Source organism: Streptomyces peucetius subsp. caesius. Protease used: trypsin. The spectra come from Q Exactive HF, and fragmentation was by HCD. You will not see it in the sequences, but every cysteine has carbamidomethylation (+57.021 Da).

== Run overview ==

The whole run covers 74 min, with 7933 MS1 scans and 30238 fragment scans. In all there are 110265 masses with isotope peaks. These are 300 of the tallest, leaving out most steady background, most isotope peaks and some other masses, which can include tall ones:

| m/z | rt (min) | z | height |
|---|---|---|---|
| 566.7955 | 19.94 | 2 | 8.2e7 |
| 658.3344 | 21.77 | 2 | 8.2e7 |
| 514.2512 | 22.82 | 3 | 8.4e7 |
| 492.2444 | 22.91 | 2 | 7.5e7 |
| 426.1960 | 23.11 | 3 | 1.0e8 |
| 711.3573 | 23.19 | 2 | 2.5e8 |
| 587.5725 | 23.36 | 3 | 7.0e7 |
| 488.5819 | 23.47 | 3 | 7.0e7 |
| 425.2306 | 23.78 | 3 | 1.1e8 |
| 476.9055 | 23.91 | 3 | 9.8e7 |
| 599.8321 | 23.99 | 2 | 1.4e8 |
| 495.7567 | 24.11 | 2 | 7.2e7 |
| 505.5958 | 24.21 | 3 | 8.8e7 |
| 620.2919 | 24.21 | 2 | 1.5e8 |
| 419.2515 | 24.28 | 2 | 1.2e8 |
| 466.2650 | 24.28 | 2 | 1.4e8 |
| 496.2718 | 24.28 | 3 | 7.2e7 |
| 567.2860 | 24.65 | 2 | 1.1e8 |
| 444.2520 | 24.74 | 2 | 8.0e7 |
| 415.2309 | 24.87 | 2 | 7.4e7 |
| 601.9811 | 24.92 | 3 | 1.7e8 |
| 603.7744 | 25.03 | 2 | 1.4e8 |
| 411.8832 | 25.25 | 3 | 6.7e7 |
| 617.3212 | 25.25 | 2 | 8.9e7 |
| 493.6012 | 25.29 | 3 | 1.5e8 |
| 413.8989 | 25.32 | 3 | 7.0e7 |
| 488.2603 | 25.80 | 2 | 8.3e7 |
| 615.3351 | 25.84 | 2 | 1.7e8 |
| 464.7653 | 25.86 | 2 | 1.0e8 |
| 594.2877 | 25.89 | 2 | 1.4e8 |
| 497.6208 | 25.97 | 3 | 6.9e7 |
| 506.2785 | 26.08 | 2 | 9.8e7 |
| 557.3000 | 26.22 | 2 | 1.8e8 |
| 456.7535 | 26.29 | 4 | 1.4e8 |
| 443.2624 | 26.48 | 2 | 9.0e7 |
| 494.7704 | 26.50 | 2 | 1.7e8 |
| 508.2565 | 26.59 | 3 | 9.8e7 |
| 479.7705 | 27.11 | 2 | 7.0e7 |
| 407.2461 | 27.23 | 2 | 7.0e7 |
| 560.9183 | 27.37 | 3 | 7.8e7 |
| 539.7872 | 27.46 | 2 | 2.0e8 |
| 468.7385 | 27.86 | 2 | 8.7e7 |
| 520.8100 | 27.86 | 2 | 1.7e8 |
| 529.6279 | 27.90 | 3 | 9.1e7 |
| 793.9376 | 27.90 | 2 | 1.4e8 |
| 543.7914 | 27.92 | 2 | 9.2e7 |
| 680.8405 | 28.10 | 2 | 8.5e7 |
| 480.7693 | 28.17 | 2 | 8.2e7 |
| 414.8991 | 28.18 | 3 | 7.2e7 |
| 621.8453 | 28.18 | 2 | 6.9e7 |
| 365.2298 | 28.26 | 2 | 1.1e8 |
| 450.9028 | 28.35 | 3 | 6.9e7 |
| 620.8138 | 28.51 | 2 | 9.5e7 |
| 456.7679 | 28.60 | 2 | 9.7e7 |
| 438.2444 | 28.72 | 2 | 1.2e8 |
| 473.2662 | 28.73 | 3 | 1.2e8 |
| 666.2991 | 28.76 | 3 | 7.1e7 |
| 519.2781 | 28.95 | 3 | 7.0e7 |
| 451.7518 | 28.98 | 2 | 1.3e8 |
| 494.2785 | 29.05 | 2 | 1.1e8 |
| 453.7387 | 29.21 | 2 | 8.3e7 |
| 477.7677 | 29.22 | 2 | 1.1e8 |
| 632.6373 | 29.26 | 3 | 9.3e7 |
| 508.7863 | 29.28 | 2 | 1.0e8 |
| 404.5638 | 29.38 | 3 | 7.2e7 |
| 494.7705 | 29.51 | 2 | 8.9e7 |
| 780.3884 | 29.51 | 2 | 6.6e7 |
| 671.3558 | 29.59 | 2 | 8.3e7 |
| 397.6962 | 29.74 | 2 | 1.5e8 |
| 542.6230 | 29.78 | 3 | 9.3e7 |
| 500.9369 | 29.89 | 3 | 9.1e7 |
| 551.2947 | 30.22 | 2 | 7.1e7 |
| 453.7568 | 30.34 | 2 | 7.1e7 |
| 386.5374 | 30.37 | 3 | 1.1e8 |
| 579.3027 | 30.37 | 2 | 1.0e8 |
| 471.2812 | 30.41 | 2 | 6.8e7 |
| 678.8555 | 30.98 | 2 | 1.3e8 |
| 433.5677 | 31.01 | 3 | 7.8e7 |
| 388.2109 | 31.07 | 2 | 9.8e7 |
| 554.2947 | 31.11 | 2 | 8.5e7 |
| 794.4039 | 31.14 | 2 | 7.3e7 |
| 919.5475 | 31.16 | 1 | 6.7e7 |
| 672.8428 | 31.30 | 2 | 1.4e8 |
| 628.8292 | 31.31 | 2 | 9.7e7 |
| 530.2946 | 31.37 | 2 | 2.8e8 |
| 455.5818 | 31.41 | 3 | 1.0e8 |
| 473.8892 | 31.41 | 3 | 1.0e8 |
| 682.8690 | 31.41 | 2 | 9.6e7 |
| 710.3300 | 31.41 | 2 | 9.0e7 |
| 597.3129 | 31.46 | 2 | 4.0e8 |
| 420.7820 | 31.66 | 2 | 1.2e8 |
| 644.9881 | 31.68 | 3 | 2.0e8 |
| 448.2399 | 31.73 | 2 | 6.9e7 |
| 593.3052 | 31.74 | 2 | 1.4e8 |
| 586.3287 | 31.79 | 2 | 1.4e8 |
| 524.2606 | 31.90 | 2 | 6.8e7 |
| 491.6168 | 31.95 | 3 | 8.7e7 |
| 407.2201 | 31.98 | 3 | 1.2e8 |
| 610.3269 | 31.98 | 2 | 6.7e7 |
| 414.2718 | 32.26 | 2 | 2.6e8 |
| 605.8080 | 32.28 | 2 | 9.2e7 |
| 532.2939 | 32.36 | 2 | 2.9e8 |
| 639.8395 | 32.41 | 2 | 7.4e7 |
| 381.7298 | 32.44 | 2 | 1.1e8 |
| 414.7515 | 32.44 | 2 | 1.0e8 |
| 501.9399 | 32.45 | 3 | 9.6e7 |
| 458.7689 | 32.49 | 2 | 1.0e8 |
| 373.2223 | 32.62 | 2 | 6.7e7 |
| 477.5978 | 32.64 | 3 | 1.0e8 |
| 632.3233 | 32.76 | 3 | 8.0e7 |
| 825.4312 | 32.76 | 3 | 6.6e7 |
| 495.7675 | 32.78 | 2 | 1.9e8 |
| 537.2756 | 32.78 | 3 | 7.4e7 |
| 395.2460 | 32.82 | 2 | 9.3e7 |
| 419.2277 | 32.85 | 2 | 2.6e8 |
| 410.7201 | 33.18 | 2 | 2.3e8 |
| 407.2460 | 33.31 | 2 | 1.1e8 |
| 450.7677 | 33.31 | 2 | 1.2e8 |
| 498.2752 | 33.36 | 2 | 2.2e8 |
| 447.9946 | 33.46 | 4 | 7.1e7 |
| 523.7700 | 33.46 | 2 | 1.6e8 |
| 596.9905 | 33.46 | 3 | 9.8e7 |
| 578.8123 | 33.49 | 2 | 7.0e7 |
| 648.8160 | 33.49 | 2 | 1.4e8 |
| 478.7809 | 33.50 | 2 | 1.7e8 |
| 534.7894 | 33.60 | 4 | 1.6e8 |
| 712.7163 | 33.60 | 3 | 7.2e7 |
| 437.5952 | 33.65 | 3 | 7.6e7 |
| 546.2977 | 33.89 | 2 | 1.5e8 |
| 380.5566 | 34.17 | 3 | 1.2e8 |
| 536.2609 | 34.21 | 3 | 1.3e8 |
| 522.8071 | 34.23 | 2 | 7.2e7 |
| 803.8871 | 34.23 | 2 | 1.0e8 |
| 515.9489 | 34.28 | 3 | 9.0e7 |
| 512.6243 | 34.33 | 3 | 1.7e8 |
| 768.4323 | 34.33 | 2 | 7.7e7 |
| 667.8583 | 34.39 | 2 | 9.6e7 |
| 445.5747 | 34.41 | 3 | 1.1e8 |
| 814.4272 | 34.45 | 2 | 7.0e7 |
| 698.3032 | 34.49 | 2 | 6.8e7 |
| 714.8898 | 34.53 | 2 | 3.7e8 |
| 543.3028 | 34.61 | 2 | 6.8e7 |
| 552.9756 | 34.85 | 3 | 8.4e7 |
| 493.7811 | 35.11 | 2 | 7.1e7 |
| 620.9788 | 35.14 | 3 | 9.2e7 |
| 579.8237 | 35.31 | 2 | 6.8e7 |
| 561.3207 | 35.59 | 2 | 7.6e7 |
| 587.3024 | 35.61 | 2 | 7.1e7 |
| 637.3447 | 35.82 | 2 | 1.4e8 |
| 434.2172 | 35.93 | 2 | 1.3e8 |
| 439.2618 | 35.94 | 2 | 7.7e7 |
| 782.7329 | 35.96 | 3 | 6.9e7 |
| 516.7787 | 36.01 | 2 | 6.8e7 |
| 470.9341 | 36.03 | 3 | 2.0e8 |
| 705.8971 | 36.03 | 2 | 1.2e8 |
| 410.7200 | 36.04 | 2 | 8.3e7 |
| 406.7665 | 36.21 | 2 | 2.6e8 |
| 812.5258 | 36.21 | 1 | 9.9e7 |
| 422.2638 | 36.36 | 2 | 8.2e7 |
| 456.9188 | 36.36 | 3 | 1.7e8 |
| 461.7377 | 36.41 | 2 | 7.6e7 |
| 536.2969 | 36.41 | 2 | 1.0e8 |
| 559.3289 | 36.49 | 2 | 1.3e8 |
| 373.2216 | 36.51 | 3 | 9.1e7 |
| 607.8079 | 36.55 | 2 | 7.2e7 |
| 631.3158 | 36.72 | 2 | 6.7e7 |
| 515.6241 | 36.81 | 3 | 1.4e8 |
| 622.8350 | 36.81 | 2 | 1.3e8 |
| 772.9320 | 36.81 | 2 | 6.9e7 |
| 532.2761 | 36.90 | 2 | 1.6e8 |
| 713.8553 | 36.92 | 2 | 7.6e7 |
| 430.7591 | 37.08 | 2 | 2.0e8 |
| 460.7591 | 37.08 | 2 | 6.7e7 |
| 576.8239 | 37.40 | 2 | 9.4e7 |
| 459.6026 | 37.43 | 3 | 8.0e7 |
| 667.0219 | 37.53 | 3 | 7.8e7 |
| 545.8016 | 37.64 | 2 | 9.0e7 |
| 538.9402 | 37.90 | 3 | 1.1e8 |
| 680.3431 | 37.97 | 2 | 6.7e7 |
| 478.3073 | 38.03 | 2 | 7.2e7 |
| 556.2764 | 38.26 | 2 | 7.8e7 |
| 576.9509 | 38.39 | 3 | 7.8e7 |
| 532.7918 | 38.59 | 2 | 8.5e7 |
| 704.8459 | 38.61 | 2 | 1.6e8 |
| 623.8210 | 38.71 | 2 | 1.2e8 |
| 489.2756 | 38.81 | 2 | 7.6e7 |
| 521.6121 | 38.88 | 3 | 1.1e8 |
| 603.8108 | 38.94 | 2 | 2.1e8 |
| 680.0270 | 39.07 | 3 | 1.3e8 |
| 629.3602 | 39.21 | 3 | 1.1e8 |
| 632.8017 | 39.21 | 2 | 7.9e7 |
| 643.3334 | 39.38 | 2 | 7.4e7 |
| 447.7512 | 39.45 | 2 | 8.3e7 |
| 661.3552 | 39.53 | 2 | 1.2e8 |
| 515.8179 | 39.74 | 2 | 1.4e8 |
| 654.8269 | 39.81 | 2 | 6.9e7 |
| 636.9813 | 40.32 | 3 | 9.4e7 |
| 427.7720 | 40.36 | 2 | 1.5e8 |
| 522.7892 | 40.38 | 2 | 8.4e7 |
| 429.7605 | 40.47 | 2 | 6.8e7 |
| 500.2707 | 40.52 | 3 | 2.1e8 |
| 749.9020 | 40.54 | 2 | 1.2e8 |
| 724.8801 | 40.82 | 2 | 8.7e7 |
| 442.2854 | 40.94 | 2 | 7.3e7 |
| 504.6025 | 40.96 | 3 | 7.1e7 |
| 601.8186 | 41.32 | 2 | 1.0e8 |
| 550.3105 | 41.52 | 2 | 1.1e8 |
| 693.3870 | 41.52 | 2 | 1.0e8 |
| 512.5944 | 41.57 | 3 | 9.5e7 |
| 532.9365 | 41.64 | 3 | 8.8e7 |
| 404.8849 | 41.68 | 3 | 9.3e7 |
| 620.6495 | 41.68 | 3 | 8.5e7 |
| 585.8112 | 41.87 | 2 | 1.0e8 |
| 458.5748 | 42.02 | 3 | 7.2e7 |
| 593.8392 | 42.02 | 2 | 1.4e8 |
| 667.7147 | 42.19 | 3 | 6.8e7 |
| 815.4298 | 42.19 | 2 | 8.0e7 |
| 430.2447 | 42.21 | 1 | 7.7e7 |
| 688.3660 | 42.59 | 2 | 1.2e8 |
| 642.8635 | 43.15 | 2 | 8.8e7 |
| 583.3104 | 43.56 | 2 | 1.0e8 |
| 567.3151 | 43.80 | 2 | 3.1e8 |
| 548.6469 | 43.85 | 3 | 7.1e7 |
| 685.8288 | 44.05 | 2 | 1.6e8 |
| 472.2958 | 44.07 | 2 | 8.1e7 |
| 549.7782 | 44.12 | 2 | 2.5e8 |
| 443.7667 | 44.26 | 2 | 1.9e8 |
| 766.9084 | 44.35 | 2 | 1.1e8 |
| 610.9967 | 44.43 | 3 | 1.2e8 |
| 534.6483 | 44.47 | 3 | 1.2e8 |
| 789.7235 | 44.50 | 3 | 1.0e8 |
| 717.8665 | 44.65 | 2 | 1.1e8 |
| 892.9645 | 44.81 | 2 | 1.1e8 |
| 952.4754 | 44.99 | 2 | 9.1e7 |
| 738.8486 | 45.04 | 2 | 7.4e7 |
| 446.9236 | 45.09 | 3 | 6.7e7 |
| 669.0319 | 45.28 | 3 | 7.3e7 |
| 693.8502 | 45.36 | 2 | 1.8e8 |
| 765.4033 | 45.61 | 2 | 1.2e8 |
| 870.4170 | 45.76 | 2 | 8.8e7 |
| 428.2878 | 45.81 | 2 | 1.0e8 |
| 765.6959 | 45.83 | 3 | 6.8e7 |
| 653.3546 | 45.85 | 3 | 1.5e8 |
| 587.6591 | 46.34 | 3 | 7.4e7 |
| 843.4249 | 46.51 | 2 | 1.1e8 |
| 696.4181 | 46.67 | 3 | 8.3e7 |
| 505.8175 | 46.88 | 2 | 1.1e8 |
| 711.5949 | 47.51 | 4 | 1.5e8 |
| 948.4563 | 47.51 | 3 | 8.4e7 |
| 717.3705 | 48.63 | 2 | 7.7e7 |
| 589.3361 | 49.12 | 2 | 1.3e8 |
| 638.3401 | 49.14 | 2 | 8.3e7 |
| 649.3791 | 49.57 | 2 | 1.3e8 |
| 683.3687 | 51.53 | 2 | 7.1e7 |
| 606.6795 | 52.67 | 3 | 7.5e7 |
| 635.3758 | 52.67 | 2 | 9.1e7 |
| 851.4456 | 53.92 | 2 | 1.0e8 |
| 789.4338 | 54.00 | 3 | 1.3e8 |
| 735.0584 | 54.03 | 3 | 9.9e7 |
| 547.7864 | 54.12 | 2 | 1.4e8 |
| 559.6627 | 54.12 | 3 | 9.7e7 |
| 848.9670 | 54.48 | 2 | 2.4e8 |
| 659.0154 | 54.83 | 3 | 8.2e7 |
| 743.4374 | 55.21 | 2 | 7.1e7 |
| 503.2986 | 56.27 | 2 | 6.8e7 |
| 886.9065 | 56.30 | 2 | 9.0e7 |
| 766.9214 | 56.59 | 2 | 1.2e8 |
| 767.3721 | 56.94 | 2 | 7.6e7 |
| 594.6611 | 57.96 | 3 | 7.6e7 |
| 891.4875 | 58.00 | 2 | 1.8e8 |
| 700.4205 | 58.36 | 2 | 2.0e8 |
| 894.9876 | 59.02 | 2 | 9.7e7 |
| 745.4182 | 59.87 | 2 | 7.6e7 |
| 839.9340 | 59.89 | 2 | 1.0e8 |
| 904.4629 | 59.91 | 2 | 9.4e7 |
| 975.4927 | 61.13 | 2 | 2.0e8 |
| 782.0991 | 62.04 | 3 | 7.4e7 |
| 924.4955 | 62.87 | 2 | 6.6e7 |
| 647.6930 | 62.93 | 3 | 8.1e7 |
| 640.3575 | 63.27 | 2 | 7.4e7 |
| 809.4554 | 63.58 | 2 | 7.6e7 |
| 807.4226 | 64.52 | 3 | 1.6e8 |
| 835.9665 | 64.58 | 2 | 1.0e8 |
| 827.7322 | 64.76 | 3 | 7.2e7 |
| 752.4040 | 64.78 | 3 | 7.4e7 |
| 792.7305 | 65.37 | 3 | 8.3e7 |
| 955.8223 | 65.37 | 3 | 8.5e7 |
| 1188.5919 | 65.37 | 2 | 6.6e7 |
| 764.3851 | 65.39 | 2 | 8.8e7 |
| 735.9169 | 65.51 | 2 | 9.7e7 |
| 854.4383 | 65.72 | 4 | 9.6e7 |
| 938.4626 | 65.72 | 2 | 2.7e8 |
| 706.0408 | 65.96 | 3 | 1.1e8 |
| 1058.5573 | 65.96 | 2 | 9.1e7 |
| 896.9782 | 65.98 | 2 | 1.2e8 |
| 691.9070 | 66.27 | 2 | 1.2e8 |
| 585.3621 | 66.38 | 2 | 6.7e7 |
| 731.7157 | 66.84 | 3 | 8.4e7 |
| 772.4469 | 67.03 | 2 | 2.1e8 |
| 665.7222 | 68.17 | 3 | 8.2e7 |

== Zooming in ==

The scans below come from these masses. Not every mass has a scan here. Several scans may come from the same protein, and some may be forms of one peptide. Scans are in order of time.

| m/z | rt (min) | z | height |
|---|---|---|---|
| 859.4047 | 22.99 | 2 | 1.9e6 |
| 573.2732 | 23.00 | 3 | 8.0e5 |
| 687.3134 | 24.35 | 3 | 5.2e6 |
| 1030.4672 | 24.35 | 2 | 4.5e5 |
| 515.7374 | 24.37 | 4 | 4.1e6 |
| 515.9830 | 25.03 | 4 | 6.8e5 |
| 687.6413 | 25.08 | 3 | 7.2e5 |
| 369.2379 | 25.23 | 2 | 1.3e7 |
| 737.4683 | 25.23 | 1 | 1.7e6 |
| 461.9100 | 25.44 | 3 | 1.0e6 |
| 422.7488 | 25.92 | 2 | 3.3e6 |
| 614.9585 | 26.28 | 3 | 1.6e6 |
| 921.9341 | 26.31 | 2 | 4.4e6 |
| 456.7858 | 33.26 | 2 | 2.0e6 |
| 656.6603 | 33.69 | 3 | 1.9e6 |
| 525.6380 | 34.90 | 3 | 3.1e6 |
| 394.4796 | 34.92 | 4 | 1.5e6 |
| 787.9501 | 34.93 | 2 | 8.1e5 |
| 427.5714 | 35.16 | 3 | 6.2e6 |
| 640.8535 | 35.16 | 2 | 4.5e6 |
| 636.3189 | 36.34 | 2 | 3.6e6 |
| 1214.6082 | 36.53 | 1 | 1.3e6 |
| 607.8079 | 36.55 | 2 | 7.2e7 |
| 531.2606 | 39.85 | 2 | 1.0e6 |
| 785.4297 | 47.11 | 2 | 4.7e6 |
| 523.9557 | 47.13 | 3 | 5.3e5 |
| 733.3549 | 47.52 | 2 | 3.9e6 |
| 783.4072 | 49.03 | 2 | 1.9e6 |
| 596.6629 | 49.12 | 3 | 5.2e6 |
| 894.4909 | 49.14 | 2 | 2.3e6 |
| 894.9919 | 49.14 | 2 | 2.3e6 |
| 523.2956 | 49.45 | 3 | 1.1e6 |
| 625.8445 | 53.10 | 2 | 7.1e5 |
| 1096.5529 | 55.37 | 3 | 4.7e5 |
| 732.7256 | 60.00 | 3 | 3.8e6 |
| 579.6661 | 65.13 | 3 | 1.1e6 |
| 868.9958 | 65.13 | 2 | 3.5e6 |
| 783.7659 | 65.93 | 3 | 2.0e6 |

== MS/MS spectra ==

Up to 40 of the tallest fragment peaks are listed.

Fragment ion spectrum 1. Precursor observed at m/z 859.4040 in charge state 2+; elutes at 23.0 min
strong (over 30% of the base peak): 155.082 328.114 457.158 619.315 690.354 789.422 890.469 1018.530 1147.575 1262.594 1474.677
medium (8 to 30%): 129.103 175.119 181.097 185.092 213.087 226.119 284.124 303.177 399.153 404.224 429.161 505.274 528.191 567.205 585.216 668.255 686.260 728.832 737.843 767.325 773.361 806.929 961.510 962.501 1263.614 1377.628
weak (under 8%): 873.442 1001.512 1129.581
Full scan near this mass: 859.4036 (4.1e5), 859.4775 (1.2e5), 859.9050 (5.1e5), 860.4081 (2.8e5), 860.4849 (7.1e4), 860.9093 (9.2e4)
Peak assignments:
175.119,y1 +R
303.177,y2 +Q
404.224,y3 +T
505.274,y4 +T
619.315,y5 +N
690.354,y6 +A
789.422,y7 +V
890.469,y8 +T
961.510,y9 +A
1018.530,y10 +G
1147.575,y11 +E
1262.594,y12 +D
1377.628,y13 +D
1474.677,y14 +P
737.843,y14 2+
773.361,y15 2+ +A
873.442,y8-NH3
728.832,y14-H2O 2+
155.082,b2-H2O
226.119,b3-H2O
185.092,PD-CO internal
213.087,PD internal
284.124,APD internal
328.114,PDD internal
399.153,APDD internal
457.158,PDDE internal
585.216,PDDEGA internal
Best candidate: ATAPDDEGATVANTTQR [0.99]

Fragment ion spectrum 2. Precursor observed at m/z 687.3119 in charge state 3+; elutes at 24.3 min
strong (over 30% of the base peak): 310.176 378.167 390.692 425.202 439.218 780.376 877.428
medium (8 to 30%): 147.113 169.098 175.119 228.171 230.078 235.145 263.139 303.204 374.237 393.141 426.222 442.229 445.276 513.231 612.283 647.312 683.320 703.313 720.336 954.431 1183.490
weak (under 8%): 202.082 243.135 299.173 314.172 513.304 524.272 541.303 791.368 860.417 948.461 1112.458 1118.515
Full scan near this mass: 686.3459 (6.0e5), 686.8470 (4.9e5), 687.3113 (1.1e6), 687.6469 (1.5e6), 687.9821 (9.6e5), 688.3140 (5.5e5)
Peak assignments:
175.119,y1 +R
426.222,y3 +NH
612.283,y5 +GE
683.320,y6 +A
780.376,y7 +P
390.692,y7 2+
877.428,y8 +P
439.218,y8 2+
948.461,y9 +A
230.078,b2 +ND
393.141,b3 +Y
1112.458,b11
1183.490,b12 +A
202.082,a2
169.098,AP internal
Best candidate: NDYGSKDFGGAAPPAGENHR [0.90]

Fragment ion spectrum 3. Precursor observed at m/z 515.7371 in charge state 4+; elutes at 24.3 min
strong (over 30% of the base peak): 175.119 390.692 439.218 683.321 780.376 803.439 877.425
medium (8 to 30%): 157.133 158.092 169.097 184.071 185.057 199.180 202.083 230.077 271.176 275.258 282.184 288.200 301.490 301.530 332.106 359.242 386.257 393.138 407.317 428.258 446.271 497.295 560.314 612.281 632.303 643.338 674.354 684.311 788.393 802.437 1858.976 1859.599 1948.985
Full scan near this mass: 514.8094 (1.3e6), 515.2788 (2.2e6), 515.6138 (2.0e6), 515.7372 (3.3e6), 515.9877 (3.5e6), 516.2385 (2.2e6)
The same neutral mass as scan 2, at another charge and at about the same time. The peaks in common include scan 2's b3, y1, y5, y6, y7, y7 2+, y8 and y8 2+.
Peak assignments:
175.119,y1 +R
612.281,y5
683.321,y6 +A
780.376,y7 +P
390.692,y7 2+
877.425,y8 +P
439.218,y8 2+
230.077,b2 +ND
393.138,b3 +Y
158.092,y1-NH3
632.303,y13-NH3 2+
202.083,a2
169.097,AP internal
Best candidate: NDYGSKDFGGAAPPAGENHR [0.90]

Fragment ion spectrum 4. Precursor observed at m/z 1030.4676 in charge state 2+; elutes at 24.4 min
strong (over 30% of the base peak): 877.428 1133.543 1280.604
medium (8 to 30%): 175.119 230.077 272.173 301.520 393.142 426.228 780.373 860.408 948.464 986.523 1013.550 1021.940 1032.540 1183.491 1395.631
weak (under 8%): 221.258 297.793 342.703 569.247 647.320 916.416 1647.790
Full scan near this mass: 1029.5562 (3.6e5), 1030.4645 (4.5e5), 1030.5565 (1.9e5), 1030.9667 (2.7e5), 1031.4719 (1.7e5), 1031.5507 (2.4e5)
The same neutral mass as scan 3, in a different charge state and at about the same time. Recurring here: that scan's b2, b3, y1, y7 and y8.
Peak assignments:
175.119,y1 +R
780.373,y7
877.428,y8 +P
948.464,y9 +A
1133.543,y12 +GGA
1280.604,y13 +F
1395.631,y14 +D
230.077,b2 +ND
393.142,b3 +Y
1183.491,b12
860.408,y8-NH3
1021.940,precursor-NH3 2+
Best candidate: NDYGSKDFGGAAPPAGENHR [0.99]

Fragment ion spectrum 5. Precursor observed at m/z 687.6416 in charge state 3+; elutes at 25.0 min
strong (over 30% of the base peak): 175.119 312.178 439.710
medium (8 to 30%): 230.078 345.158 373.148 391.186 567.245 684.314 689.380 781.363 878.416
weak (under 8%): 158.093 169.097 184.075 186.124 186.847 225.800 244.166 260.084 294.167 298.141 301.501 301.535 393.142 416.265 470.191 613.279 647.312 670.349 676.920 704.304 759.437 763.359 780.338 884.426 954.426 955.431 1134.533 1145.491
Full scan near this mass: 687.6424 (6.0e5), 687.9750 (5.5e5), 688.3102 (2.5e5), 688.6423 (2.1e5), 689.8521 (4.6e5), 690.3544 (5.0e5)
Relative to scan 4, this peptide measures about 0.98 Da heavier. Recurring here: scan 4's b2, b3 and y1. Moved by the same mass: scan 4's y7 to 781.363, y8 to 878.416, y12 to 1134.533.
Peak assignments:
175.119,y1 +R
312.178,y2 +H
613.279,y5 +GEN[+0.9840]
684.314,y6 +A
781.363,y7 +P
391.186,y7 2+
878.416,y8 +P
439.710,y8 2+
1134.533,y12
230.078,b2 +ND
393.142,b3 +Y
158.093,y1-NH3
294.167,y2-H2O
763.359,y7-H2O
169.097,AP internal
470.191,PAGEN[+0.9840] internal
567.245,PPAGEN[+0.9840] internal
Best candidate: NDYGSKDFGGAAPPAGEN[+0.9840]HR [0.90]

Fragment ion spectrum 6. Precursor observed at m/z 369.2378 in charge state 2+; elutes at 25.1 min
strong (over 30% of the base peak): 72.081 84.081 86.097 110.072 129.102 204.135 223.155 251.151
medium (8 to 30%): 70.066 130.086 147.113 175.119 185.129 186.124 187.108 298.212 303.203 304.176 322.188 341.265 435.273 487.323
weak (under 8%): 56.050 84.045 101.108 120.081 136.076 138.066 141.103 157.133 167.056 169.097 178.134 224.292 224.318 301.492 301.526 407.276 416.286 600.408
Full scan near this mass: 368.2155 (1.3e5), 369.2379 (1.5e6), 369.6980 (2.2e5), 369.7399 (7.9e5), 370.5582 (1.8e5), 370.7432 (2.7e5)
Peak assignments:
147.113,y1 +K
204.135,y2 +G
303.203,y3 +V
416.286,y4 +L
487.323,y5 +A
600.408,y6 +L
251.151,b2 +HL
322.188,b3 +A
435.273,b4 +L
129.102,y1-H2O
130.086,y1-NH3
186.124,y2-H2O
187.108,y2-NH3
304.176,b3-H2O
223.155,a2
407.276,a4
157.133,LA-CO internal
185.129,LA internal
298.212,LAL internal
72.081,Imm-V
84.081,Imm-K-NH3
86.097,Imm-L/I
101.108,Imm-K
110.072,Imm-H
Best candidate: HLALVGK [0.99]

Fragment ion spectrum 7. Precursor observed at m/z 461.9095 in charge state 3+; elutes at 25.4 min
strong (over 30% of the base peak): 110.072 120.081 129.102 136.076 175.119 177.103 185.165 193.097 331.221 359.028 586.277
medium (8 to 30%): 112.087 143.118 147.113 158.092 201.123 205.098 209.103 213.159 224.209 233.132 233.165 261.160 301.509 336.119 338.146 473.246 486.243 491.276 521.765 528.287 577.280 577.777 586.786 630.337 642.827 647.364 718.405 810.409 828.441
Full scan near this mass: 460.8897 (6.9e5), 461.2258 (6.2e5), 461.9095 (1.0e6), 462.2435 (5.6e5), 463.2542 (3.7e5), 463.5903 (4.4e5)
Peak assignments:
175.119,y1 +R
331.221,y2 +R
486.243,y7 2+
521.765,y8 2+ +A
586.277,y9 2+ +E
642.827,y10 2+ +I
213.159,b2 +VI
158.092,y1-NH3
630.337,y5-H2O
577.280,y9-H2O 2+
577.777,y9-NH3 2+
185.165,a2
209.103,AH internal
338.146,EAH internal
110.072,Imm-H
112.087,Imm-R-NH3
Best candidate: VIEAHWTTDRR [0.99]

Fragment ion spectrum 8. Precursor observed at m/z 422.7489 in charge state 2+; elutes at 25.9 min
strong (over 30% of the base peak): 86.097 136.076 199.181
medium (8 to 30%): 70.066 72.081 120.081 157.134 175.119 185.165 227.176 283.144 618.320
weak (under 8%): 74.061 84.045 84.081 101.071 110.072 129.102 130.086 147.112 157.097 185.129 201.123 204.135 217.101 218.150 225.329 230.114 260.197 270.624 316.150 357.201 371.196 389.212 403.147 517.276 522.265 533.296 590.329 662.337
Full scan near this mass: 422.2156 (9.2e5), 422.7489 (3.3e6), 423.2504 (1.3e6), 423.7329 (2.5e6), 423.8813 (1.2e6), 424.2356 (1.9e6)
Peak assignments:
175.119,y1 +R
389.212,y3 +VD
517.276,y4 +Q
618.320,y5 +T
227.176,b2 +LL
357.201,y6-H2O 2+
199.181,a2
230.114,TQ internal
72.081,Imm-V
74.061,Imm-T
84.045,Imm-Q-NH3
86.097,Imm-L/I
101.071,Imm-Q
Best candidate: LLTQVDR [0.90]

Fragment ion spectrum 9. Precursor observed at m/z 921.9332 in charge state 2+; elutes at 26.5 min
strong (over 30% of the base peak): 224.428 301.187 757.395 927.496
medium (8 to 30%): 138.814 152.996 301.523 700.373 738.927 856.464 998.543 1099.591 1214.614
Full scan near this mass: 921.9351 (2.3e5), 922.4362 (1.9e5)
Peak assignments:
700.373,y8
757.395,y9 +G
856.464,y10 +V
927.496,y11 +A
998.543,y12 +A
1099.591,y13 +T
1214.614,y14 +D
Best candidate: GGDGGPTSDTAAVGPAGAAASR [0.90]

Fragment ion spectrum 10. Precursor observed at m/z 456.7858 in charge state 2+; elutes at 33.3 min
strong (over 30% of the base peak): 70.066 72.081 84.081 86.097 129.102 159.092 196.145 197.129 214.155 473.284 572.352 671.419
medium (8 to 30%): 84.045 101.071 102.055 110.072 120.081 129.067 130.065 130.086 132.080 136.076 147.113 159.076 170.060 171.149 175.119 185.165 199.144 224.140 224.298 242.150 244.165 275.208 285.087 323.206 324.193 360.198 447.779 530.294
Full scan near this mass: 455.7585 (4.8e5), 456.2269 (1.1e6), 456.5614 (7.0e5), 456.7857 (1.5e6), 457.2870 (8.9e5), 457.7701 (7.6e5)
Peak assignments:
175.119,y1 +R
360.198,y3 +AN
473.284,y4 +L
572.352,y5 +V
671.419,y6 +V
242.150,b2 +QI
224.140,b2-H2O
323.206,b3-H2O
324.193,b3-NH3
101.071,a1
214.155,a2
447.779,precursor-H2O 2+
171.149,VV-CO internal
199.144,VV internal
72.081,Imm-V
84.045,Imm-Q-NH3
86.097,Imm-L/I
Best candidate: QIVVLANR [0.99]

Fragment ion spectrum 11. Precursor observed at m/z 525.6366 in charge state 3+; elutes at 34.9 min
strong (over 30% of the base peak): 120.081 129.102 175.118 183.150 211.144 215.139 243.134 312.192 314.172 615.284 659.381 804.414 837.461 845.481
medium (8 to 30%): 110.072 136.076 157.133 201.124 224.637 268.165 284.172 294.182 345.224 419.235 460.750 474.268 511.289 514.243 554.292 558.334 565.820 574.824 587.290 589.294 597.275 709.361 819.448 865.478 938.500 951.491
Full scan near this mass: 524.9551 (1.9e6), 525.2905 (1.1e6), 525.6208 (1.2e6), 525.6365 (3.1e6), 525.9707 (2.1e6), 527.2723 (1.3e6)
Peak assignments:
284.172,y2 +HK
837.461,y8
419.235,y8 2+
938.500,y9 +T
574.824,y11 2+ +PL
243.134,b2 +LE
314.172,b3 +A
129.102,y1-H2O
819.448,y8-H2O
460.750,y9-H2O 2+
565.820,y11-H2O 2+
215.139,a2
294.182,PLT-H2O internal
312.192,PLT internal
554.292,PGGKVD internal
110.072,Imm-H
Best candidate: LEALPLTPGGKVDHK [0.90]
Likely co-fragmented peptide: KGDPILFSKDEGIR, charge 3, m/z 525.62; its peaks: y1 175.118, y3 345.224, y4 474.268, b5 511.289, y5 589.294, y8 951.491

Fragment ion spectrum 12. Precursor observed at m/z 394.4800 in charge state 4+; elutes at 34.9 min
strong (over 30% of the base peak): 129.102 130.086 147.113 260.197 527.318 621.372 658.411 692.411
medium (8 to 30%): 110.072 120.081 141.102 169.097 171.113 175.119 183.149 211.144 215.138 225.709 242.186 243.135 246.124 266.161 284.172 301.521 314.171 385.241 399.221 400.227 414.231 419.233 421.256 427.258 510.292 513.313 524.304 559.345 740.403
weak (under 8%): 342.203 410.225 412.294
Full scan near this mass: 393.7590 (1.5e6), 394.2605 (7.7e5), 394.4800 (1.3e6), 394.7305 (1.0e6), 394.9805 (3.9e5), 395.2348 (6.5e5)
The same neutral mass as scan 11, at another charge and at about the same time. Shared peaks include that scan's b2, b3, y2 and y8 2+.
Peak assignments:
147.113,y1 +K
284.172,y2 +H
740.403,y7
419.233,y8 2+ +P
243.135,b2 +LE
314.171,b3 +A
427.258,b4 +L
524.304,b5 +P
129.102,y1-H2O
130.086,y1-NH3
266.161,y2-H2O
410.225,y8-H2O 2+
215.138,a2
110.072,Imm-H
Best candidate: LEALPLTPGGKVDHK [0.99]

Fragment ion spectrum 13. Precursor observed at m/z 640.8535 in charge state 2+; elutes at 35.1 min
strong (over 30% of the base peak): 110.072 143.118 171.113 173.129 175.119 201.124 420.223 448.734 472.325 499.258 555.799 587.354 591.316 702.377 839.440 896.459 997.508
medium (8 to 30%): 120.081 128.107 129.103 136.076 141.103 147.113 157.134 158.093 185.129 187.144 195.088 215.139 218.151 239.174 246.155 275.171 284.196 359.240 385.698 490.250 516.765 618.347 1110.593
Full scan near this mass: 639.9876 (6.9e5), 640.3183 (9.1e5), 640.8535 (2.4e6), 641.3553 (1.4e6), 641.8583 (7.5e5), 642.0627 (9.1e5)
Peak assignments:
175.119,y1 +R
246.155,y2 +A
359.240,y3 +L
472.325,y4 +I
587.354,y5 +D
702.377,y6 +D
839.440,y7 +H
420.223,y7 2+
896.459,y8 +G
448.734,y8 2+
997.508,y9 +T
499.258,y9 2+
1110.593,y10 +L
555.799,y10 2+
591.316,y11 2+ +A
171.113,b2 +VA
284.196,b3 +L
158.093,y1-NH3
490.250,y9-H2O 2+
143.118,a2
157.134,AL-CO internal
185.129,AL internal
187.144,LT-CO internal
195.088,GH internal
215.139,LT internal
110.072,Imm-H
Best candidate: VALTGHDDILAR [0.99]

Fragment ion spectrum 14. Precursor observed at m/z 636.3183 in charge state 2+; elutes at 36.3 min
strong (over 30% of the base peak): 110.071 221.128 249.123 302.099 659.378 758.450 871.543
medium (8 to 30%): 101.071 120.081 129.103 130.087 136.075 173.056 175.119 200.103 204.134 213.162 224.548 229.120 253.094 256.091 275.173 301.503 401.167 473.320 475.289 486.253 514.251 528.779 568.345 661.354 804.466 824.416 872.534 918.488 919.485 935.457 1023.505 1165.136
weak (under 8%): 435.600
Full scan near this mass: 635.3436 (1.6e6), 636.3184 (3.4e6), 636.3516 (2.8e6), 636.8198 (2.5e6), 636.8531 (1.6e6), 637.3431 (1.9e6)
Peak assignments: none made
Best candidate: no reliable match

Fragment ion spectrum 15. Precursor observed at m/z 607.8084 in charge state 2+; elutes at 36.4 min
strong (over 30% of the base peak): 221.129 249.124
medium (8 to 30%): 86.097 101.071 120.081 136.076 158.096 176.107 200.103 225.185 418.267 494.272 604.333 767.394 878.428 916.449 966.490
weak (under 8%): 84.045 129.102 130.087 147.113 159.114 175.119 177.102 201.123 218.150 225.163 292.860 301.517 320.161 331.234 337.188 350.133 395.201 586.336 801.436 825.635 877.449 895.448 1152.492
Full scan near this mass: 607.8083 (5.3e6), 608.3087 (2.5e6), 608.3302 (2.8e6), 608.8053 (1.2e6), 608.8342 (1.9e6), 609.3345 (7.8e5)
Peak assignments:
147.113,y1 +K
218.150,y2 +A
331.234,y3 +L
418.267,y4 +S
604.333,y6 +GE
767.394,y7 +Y
895.448,y8 +Q
966.490,y9 +A
249.124,b2 +TF
320.161,b3 +A
129.102,y1-H2O
130.087,y1-NH3
201.123,y2-NH3
877.449,y8-H2O
878.428,y8-NH3
221.129,a2
200.103,AQ internal
350.133,YGE internal
84.045,Imm-E-H2O
86.097,Imm-L/I
101.071,Imm-Q
120.081,Imm-F
136.076,Imm-Y
Best candidate: TFAQYGESLAK [0.99]

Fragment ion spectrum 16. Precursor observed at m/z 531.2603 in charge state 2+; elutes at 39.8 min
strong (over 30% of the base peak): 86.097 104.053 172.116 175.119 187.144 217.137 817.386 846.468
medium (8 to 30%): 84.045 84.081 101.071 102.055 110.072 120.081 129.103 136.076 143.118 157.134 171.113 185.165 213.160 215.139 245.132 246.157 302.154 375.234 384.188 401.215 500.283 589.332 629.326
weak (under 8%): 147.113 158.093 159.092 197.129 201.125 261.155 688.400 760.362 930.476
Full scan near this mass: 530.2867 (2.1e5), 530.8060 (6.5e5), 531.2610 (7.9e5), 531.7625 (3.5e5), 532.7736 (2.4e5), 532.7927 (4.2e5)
Peak assignments:
175.119,y1 +R
401.215,y3 +PE
500.283,y4 +V
629.326,y5 +E
760.362,y6 +M
817.386,y7 +G
930.476,y8 +L
245.132,b2 +ML
302.154,b3 +G
158.093,y1-NH3
384.188,y3-NH3
217.137,a2
143.118,LG-CO internal
171.113,LG internal
197.129,VP internal
84.045,Imm-E-H2O
86.097,Imm-L/I
102.055,Imm-E
104.053,Imm-M
Best candidate: MLGMEVPER [0.99]
Likely co-fragmented peptide: TIGTVVDSIR, charge 2, m/z 530.81; its peaks: b2 215.139, y3 375.234, y5 589.332, y6 688.400, y8 846.468

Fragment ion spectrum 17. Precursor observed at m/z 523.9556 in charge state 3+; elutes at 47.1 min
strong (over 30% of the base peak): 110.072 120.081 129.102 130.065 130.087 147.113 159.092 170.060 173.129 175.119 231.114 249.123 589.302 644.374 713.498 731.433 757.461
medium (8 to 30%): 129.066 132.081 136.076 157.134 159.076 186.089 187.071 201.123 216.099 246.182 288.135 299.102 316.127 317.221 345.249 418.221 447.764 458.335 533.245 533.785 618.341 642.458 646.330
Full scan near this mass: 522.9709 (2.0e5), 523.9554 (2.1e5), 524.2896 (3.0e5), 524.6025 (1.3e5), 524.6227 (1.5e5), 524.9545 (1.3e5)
Peak assignments:
147.113,y1 +K
246.182,y2 +V
345.249,y3 +V
173.129,y3 2+
458.335,y4 +L
642.458,y6 +AI
713.498,y7 +A
129.066,b2 +AG
186.089,b3 +G
129.102,y1-H2O
130.087,y1-NH3
Best candidate: AGGEEGPTSAAAILVVK [0.99]

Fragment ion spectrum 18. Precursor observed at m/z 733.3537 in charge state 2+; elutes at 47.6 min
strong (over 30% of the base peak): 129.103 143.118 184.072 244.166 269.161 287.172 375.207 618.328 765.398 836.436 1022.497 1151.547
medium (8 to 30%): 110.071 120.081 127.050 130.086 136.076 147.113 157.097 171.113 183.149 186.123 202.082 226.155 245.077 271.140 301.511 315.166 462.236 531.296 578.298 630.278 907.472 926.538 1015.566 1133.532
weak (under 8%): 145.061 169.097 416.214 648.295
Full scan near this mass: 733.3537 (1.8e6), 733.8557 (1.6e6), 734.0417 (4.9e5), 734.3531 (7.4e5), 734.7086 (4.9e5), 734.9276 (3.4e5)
Peak assignments:
147.113,y1 +K
244.166,y2 +P
375.207,y3 +M
531.296,y5 +GV
618.328,y6 +S
765.398,y7 +F
836.436,y8 +A
907.472,y9 +A
1022.497,y10 +D
1151.547,y11 +E
145.061,b2 +GS
202.082,b3 +G
315.166,b4 +I
630.278,b7 +EDA
129.103,y1-H2O
130.086,y1-NH3
226.155,y2-H2O
1133.532,y11-H2O
127.050,b2-H2O
184.072,b3-H2O
287.172,a4
143.118,GI-CO internal
157.097,GV internal
171.113,GI internal
245.077,ED internal
120.081,Imm-F
Best candidate: GSGIEDAAFSGVMPK [0.99]

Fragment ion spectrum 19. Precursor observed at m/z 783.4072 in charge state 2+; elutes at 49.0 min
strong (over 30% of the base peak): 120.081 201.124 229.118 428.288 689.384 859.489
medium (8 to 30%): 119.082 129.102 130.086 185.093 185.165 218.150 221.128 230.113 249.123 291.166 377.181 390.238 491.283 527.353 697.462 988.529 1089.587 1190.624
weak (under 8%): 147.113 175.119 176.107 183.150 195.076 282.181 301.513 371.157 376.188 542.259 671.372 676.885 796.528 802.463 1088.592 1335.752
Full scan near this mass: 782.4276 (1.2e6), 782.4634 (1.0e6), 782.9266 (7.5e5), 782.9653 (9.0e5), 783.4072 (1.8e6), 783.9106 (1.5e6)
Peak assignments:
147.113,y1 +K
291.166,y3 +GS
390.238,y4 +V
491.283,y5 +T
689.384,y7 +PT
802.463,y8 +I
859.489,y9 +G
988.529,y10 +E
1089.587,y11 +T
1190.624,y12 +T
229.118,b2 +DI
376.188,b3 +F
129.102,y1-H2O
130.086,y1-NH3
671.372,y7-H2O
201.124,a2
221.128,FT-CO internal
249.123,FT internal
120.081,Imm-F
Best candidate: DIFTTEGIPTTVGSK [0.99]
Likely co-fragmented peptide: LVGPSGEQVGIVPLAK, charge 2, m/z 782.46; its peaks: y2 218.150, y4 428.288, y5 527.353, y7 697.462, y8 796.528

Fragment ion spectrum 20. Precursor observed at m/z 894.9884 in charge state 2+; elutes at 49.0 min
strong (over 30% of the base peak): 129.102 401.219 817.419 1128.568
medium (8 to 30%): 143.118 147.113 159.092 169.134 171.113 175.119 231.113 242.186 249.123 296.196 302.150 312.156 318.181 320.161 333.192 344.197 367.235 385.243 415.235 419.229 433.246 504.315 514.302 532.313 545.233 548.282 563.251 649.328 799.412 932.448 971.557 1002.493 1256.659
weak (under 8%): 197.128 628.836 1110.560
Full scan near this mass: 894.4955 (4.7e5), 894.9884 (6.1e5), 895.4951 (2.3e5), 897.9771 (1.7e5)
Peak assignments:
147.113,y1 +K
333.192,y2 +W
548.282,y5 +GAS
649.328,y6 +T
817.419,y8 +PA
932.448,y9 +D
1128.568,y11 +PV
1256.659,y12 +K
628.836,y12 2+
171.113,b2 +VA
318.181,b3 +F
419.229,b4 +T
532.313,b5 +L
971.557,b9
129.102,y1-H2O
799.412,y8-H2O
1110.560,y11-H2O
401.219,b4-H2O
514.302,b5-H2O
143.118,a2
504.315,a5
169.134,PV-CO internal
197.128,PV internal
231.113,FT-H2O internal
242.186,LK internal
249.123,FT internal
302.150,AFT-H2O internal
312.156,PVD internal
320.161,AFT internal
433.246,AFTL internal
159.092,Imm-W
Best candidate: VAFTLKPVDPATGASWK with an M+1 precursor [0.99]

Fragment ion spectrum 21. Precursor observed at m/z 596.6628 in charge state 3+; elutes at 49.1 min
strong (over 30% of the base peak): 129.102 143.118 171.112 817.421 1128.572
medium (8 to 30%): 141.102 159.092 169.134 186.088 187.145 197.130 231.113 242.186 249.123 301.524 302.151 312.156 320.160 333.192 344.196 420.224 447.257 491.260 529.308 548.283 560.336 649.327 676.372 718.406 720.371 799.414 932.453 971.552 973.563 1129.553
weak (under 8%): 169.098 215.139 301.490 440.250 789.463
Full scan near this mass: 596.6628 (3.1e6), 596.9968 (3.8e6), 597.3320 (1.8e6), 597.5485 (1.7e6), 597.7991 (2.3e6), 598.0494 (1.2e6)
Peak assignments:
333.192,y2 +WK
420.224,y3 +S
491.260,y4 +A
548.283,y5 +G
649.327,y6 +T
720.371,y7 +A
817.421,y8 +P
932.453,y9 +D
1128.572,y11 +PV
171.112,b2 +VA
971.552,b9
129.102,y1-H2O
799.414,y8-H2O
676.372,b14-NH3 2+
143.118,a2
141.102,PA-CO internal
169.098,PA internal
169.134,PV-CO internal
187.145,TL-CO internal
197.130,PV internal
215.139,TL internal
231.113,FT-H2O internal
242.186,LK internal
249.123,FT internal
302.151,AFT-H2O internal
312.156,PVD internal
320.160,AFT internal
440.250,KPVD internal
159.092,Imm-W
Best candidate: VAFTLKPVDPATGASWK [0.99]

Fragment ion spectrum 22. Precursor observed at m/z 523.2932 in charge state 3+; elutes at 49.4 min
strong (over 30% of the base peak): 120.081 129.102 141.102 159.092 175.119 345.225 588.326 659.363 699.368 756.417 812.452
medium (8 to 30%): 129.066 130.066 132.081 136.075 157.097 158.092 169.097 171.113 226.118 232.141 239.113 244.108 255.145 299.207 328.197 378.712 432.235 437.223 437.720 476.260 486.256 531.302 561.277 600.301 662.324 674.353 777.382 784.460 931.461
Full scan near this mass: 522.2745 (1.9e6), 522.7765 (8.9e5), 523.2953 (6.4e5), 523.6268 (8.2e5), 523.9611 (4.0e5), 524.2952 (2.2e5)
Peak assignments:
175.119,y1 +R
232.141,y2 +G
345.225,y3 +L
531.302,y4 +W
588.326,y5 +G
659.363,y6 +A
756.417,y7 +P
378.712,y7 2+
157.097,b2 +VG
699.368,b7
812.452,b8 +L
158.092,y1-NH3
328.197,y3-NH3
129.102,a2
784.460,a8
129.066,AG internal
141.102,PA-CO internal
169.097,PA internal
171.113,GL internal
226.118,PAG internal
244.108,GW internal
299.207,GLK internal
486.256,LKED internal
159.092,Imm-W
Best candidate: VGGLKEDLPAGWLGR [0.99]

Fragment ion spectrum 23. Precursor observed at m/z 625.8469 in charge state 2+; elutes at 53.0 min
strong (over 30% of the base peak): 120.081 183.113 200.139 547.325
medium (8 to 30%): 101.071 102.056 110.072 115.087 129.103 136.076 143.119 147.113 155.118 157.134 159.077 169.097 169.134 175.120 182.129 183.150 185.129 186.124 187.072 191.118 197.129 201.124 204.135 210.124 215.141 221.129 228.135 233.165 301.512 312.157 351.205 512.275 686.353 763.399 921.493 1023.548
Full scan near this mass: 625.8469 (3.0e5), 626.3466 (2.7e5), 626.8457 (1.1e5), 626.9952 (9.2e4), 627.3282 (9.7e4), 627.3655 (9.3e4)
Peak assignments:
147.113,y1 +K
204.135,y2 +G
351.205,y3 +F
547.325,y5 +PV
763.399,y7 +TD
1023.548,y9 +FL
512.275,y9 2+
228.135,b2 +QV
129.103,y1-H2O
186.124,y2-H2O
210.124,b2-H2O
686.353,b6-H2O
101.071,a1
200.139,a2
169.134,PV-CO internal
197.129,PV internal
215.141,LT internal
312.157,DPV internal
120.081,Imm-F
Best candidate: QVFLTDPVFGK [0.99]

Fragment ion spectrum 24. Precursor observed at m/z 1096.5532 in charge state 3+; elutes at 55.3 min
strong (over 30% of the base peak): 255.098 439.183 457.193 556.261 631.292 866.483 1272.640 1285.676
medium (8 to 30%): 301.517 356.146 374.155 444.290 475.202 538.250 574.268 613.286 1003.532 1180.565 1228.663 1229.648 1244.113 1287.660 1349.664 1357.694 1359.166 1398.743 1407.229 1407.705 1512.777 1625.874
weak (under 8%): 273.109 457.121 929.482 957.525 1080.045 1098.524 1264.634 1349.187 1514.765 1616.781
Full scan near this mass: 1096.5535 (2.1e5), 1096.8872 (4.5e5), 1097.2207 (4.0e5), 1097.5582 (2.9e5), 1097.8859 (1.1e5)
Peak assignments:
444.290,y4
866.483,y8
1003.532,y9 +H
1228.663,y11 +PQ
1285.676,y12 +G
1398.743,y13 +I
1512.777,y14 +N
1625.874,y15 +L
1080.045,y20 2+
1244.113,y24 2+
1272.640,y25 2+ +G
1357.694,y27 2+ +GI
1407.229,y28 2+ +V
273.109,b2 +[+42.0106]-TE
374.155,b3 +T
475.202,b4 +T
574.268,b5 +V
631.292,b6 +G
1349.187,y27-NH3 2+
255.098,b2-H2O
356.146,b3-H2O
457.193,b4-H2O
556.261,b5-H2O
613.286,b6-H2O
Best candidate: [+42.0106]-TETTVGIGGAAESTDMVLNIGPQHPSTHGVLR [0.99]

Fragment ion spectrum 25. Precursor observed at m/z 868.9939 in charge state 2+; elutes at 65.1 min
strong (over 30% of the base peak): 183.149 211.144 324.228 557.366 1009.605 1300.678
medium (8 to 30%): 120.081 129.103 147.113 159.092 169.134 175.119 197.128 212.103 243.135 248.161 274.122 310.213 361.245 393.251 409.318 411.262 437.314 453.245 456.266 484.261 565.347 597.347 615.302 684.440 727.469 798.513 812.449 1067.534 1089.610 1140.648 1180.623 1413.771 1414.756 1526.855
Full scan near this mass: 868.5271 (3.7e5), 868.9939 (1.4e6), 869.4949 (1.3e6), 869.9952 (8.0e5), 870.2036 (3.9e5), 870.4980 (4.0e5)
Peak assignments:
147.113,y1 +K
248.161,y2 +T
361.245,y3 +L
557.366,y5 +PV
727.469,y7 +GL
798.513,y8 +A
1009.605,y10 +PN
1140.648,y11 +M
1300.678,y12 +C
1413.771,y13 +L
1526.855,y14 +L
812.449,y15 2+ +P
211.144,b2 +IP
324.228,b3 +L
437.314,b4 +L
597.347,b5 +C
1067.534,b10
1180.623,b11 +L
129.103,y1-H2O
183.149,a2
409.318,a4
169.134,PV-CO internal
197.128,PV internal
212.103,PN internal
274.122,LC internal
310.213,LPV internal
411.262,PVLT internal
453.245,PNAGL internal
484.261,PLLC internal
615.302,PLLCM internal
Best candidate: IPLLCMPNAGLPVLTK [0.99]

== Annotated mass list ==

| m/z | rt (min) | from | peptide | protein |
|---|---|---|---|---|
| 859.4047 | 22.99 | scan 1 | ATAPDDEGATVANTTQR | - |
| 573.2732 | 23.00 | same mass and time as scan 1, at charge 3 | ATAPDDEGATVANTTQR | - |
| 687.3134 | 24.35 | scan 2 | NDYGSKDFGGAAPPAGENHR | - |
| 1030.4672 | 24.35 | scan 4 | NDYGSKDFGGAAPPAGENHR | - |
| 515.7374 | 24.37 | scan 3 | NDYGSKDFGGAAPPAGENHR | - |
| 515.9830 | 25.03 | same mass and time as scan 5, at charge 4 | NDYGSKDFGGAAPPAGEN[+0.9840]HR | - |
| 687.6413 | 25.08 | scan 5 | NDYGSKDFGGAAPPAGEN[+0.9840]HR | - |
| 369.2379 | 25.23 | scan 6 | HLALVGK | - |
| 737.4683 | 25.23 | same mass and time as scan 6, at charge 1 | HLALVGK | - |
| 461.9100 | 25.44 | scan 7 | VIEAHWTTDRR | - |
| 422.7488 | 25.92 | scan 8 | LLTQVDR | - |
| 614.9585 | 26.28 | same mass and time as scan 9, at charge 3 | GGDGGPTSDTAAVGPAGAAASR | - |
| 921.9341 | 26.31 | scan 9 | GGDGGPTSDTAAVGPAGAAASR | - |
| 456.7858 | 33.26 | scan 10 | QIVVLANR | nuoD |
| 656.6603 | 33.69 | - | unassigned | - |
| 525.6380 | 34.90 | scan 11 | LEALPLTPGGKVDHK | - |
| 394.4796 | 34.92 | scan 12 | LEALPLTPGGKVDHK | - |
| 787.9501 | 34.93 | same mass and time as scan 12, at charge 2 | LEALPLTPGGKVDHK | - |
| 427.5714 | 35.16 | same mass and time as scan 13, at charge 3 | VALTGHDDILAR | - |
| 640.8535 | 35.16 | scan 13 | VALTGHDDILAR | - |
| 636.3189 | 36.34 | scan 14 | unassigned | - |
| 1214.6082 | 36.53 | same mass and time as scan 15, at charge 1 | TFAQYGESLAK | - |
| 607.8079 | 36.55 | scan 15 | TFAQYGESLAK | - |
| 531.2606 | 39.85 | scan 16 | MLGMEVPER | nuoD |
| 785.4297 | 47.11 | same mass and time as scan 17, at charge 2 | AGGEEGPTSAAAILVVK | - |
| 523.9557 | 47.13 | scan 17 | AGGEEGPTSAAAILVVK | - |
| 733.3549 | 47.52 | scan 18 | GSGIEDAAFSGVMPK | - |
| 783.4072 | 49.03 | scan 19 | DIFTTEGIPTTVGSK | - |
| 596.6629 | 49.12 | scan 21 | VAFTLKPVDPATGASWK | - |
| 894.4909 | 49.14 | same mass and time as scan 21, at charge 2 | VAFTLKPVDPATGASWK | - |
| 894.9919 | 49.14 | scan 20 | VAFTLKPVDPATGASWK with an M+1 precursor | - |
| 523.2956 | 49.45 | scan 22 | VGGLKEDLPAGWLGR | nuoD |
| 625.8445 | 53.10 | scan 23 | QVFLTDPVFGK | - |
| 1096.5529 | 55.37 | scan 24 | [+42.0106]-TETTVGIGGAAESTDMVLNIGPQHPSTHGVLR | nuoD |
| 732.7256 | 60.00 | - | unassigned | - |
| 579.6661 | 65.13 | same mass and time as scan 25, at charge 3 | IPLLCMPNAGLPVLTK | - |
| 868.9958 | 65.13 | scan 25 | IPLLCMPNAGLPVLTK | - |
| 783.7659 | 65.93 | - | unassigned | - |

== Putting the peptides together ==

- Scans 10, 16, 22 and 24: 4 peptides of NADH-quinone oxidoreductase subunit D (nuoD, A0ABY6ICL7). These scans cover residues 2-33, 68-75, 95-103 and 166-180 of its 380 residues.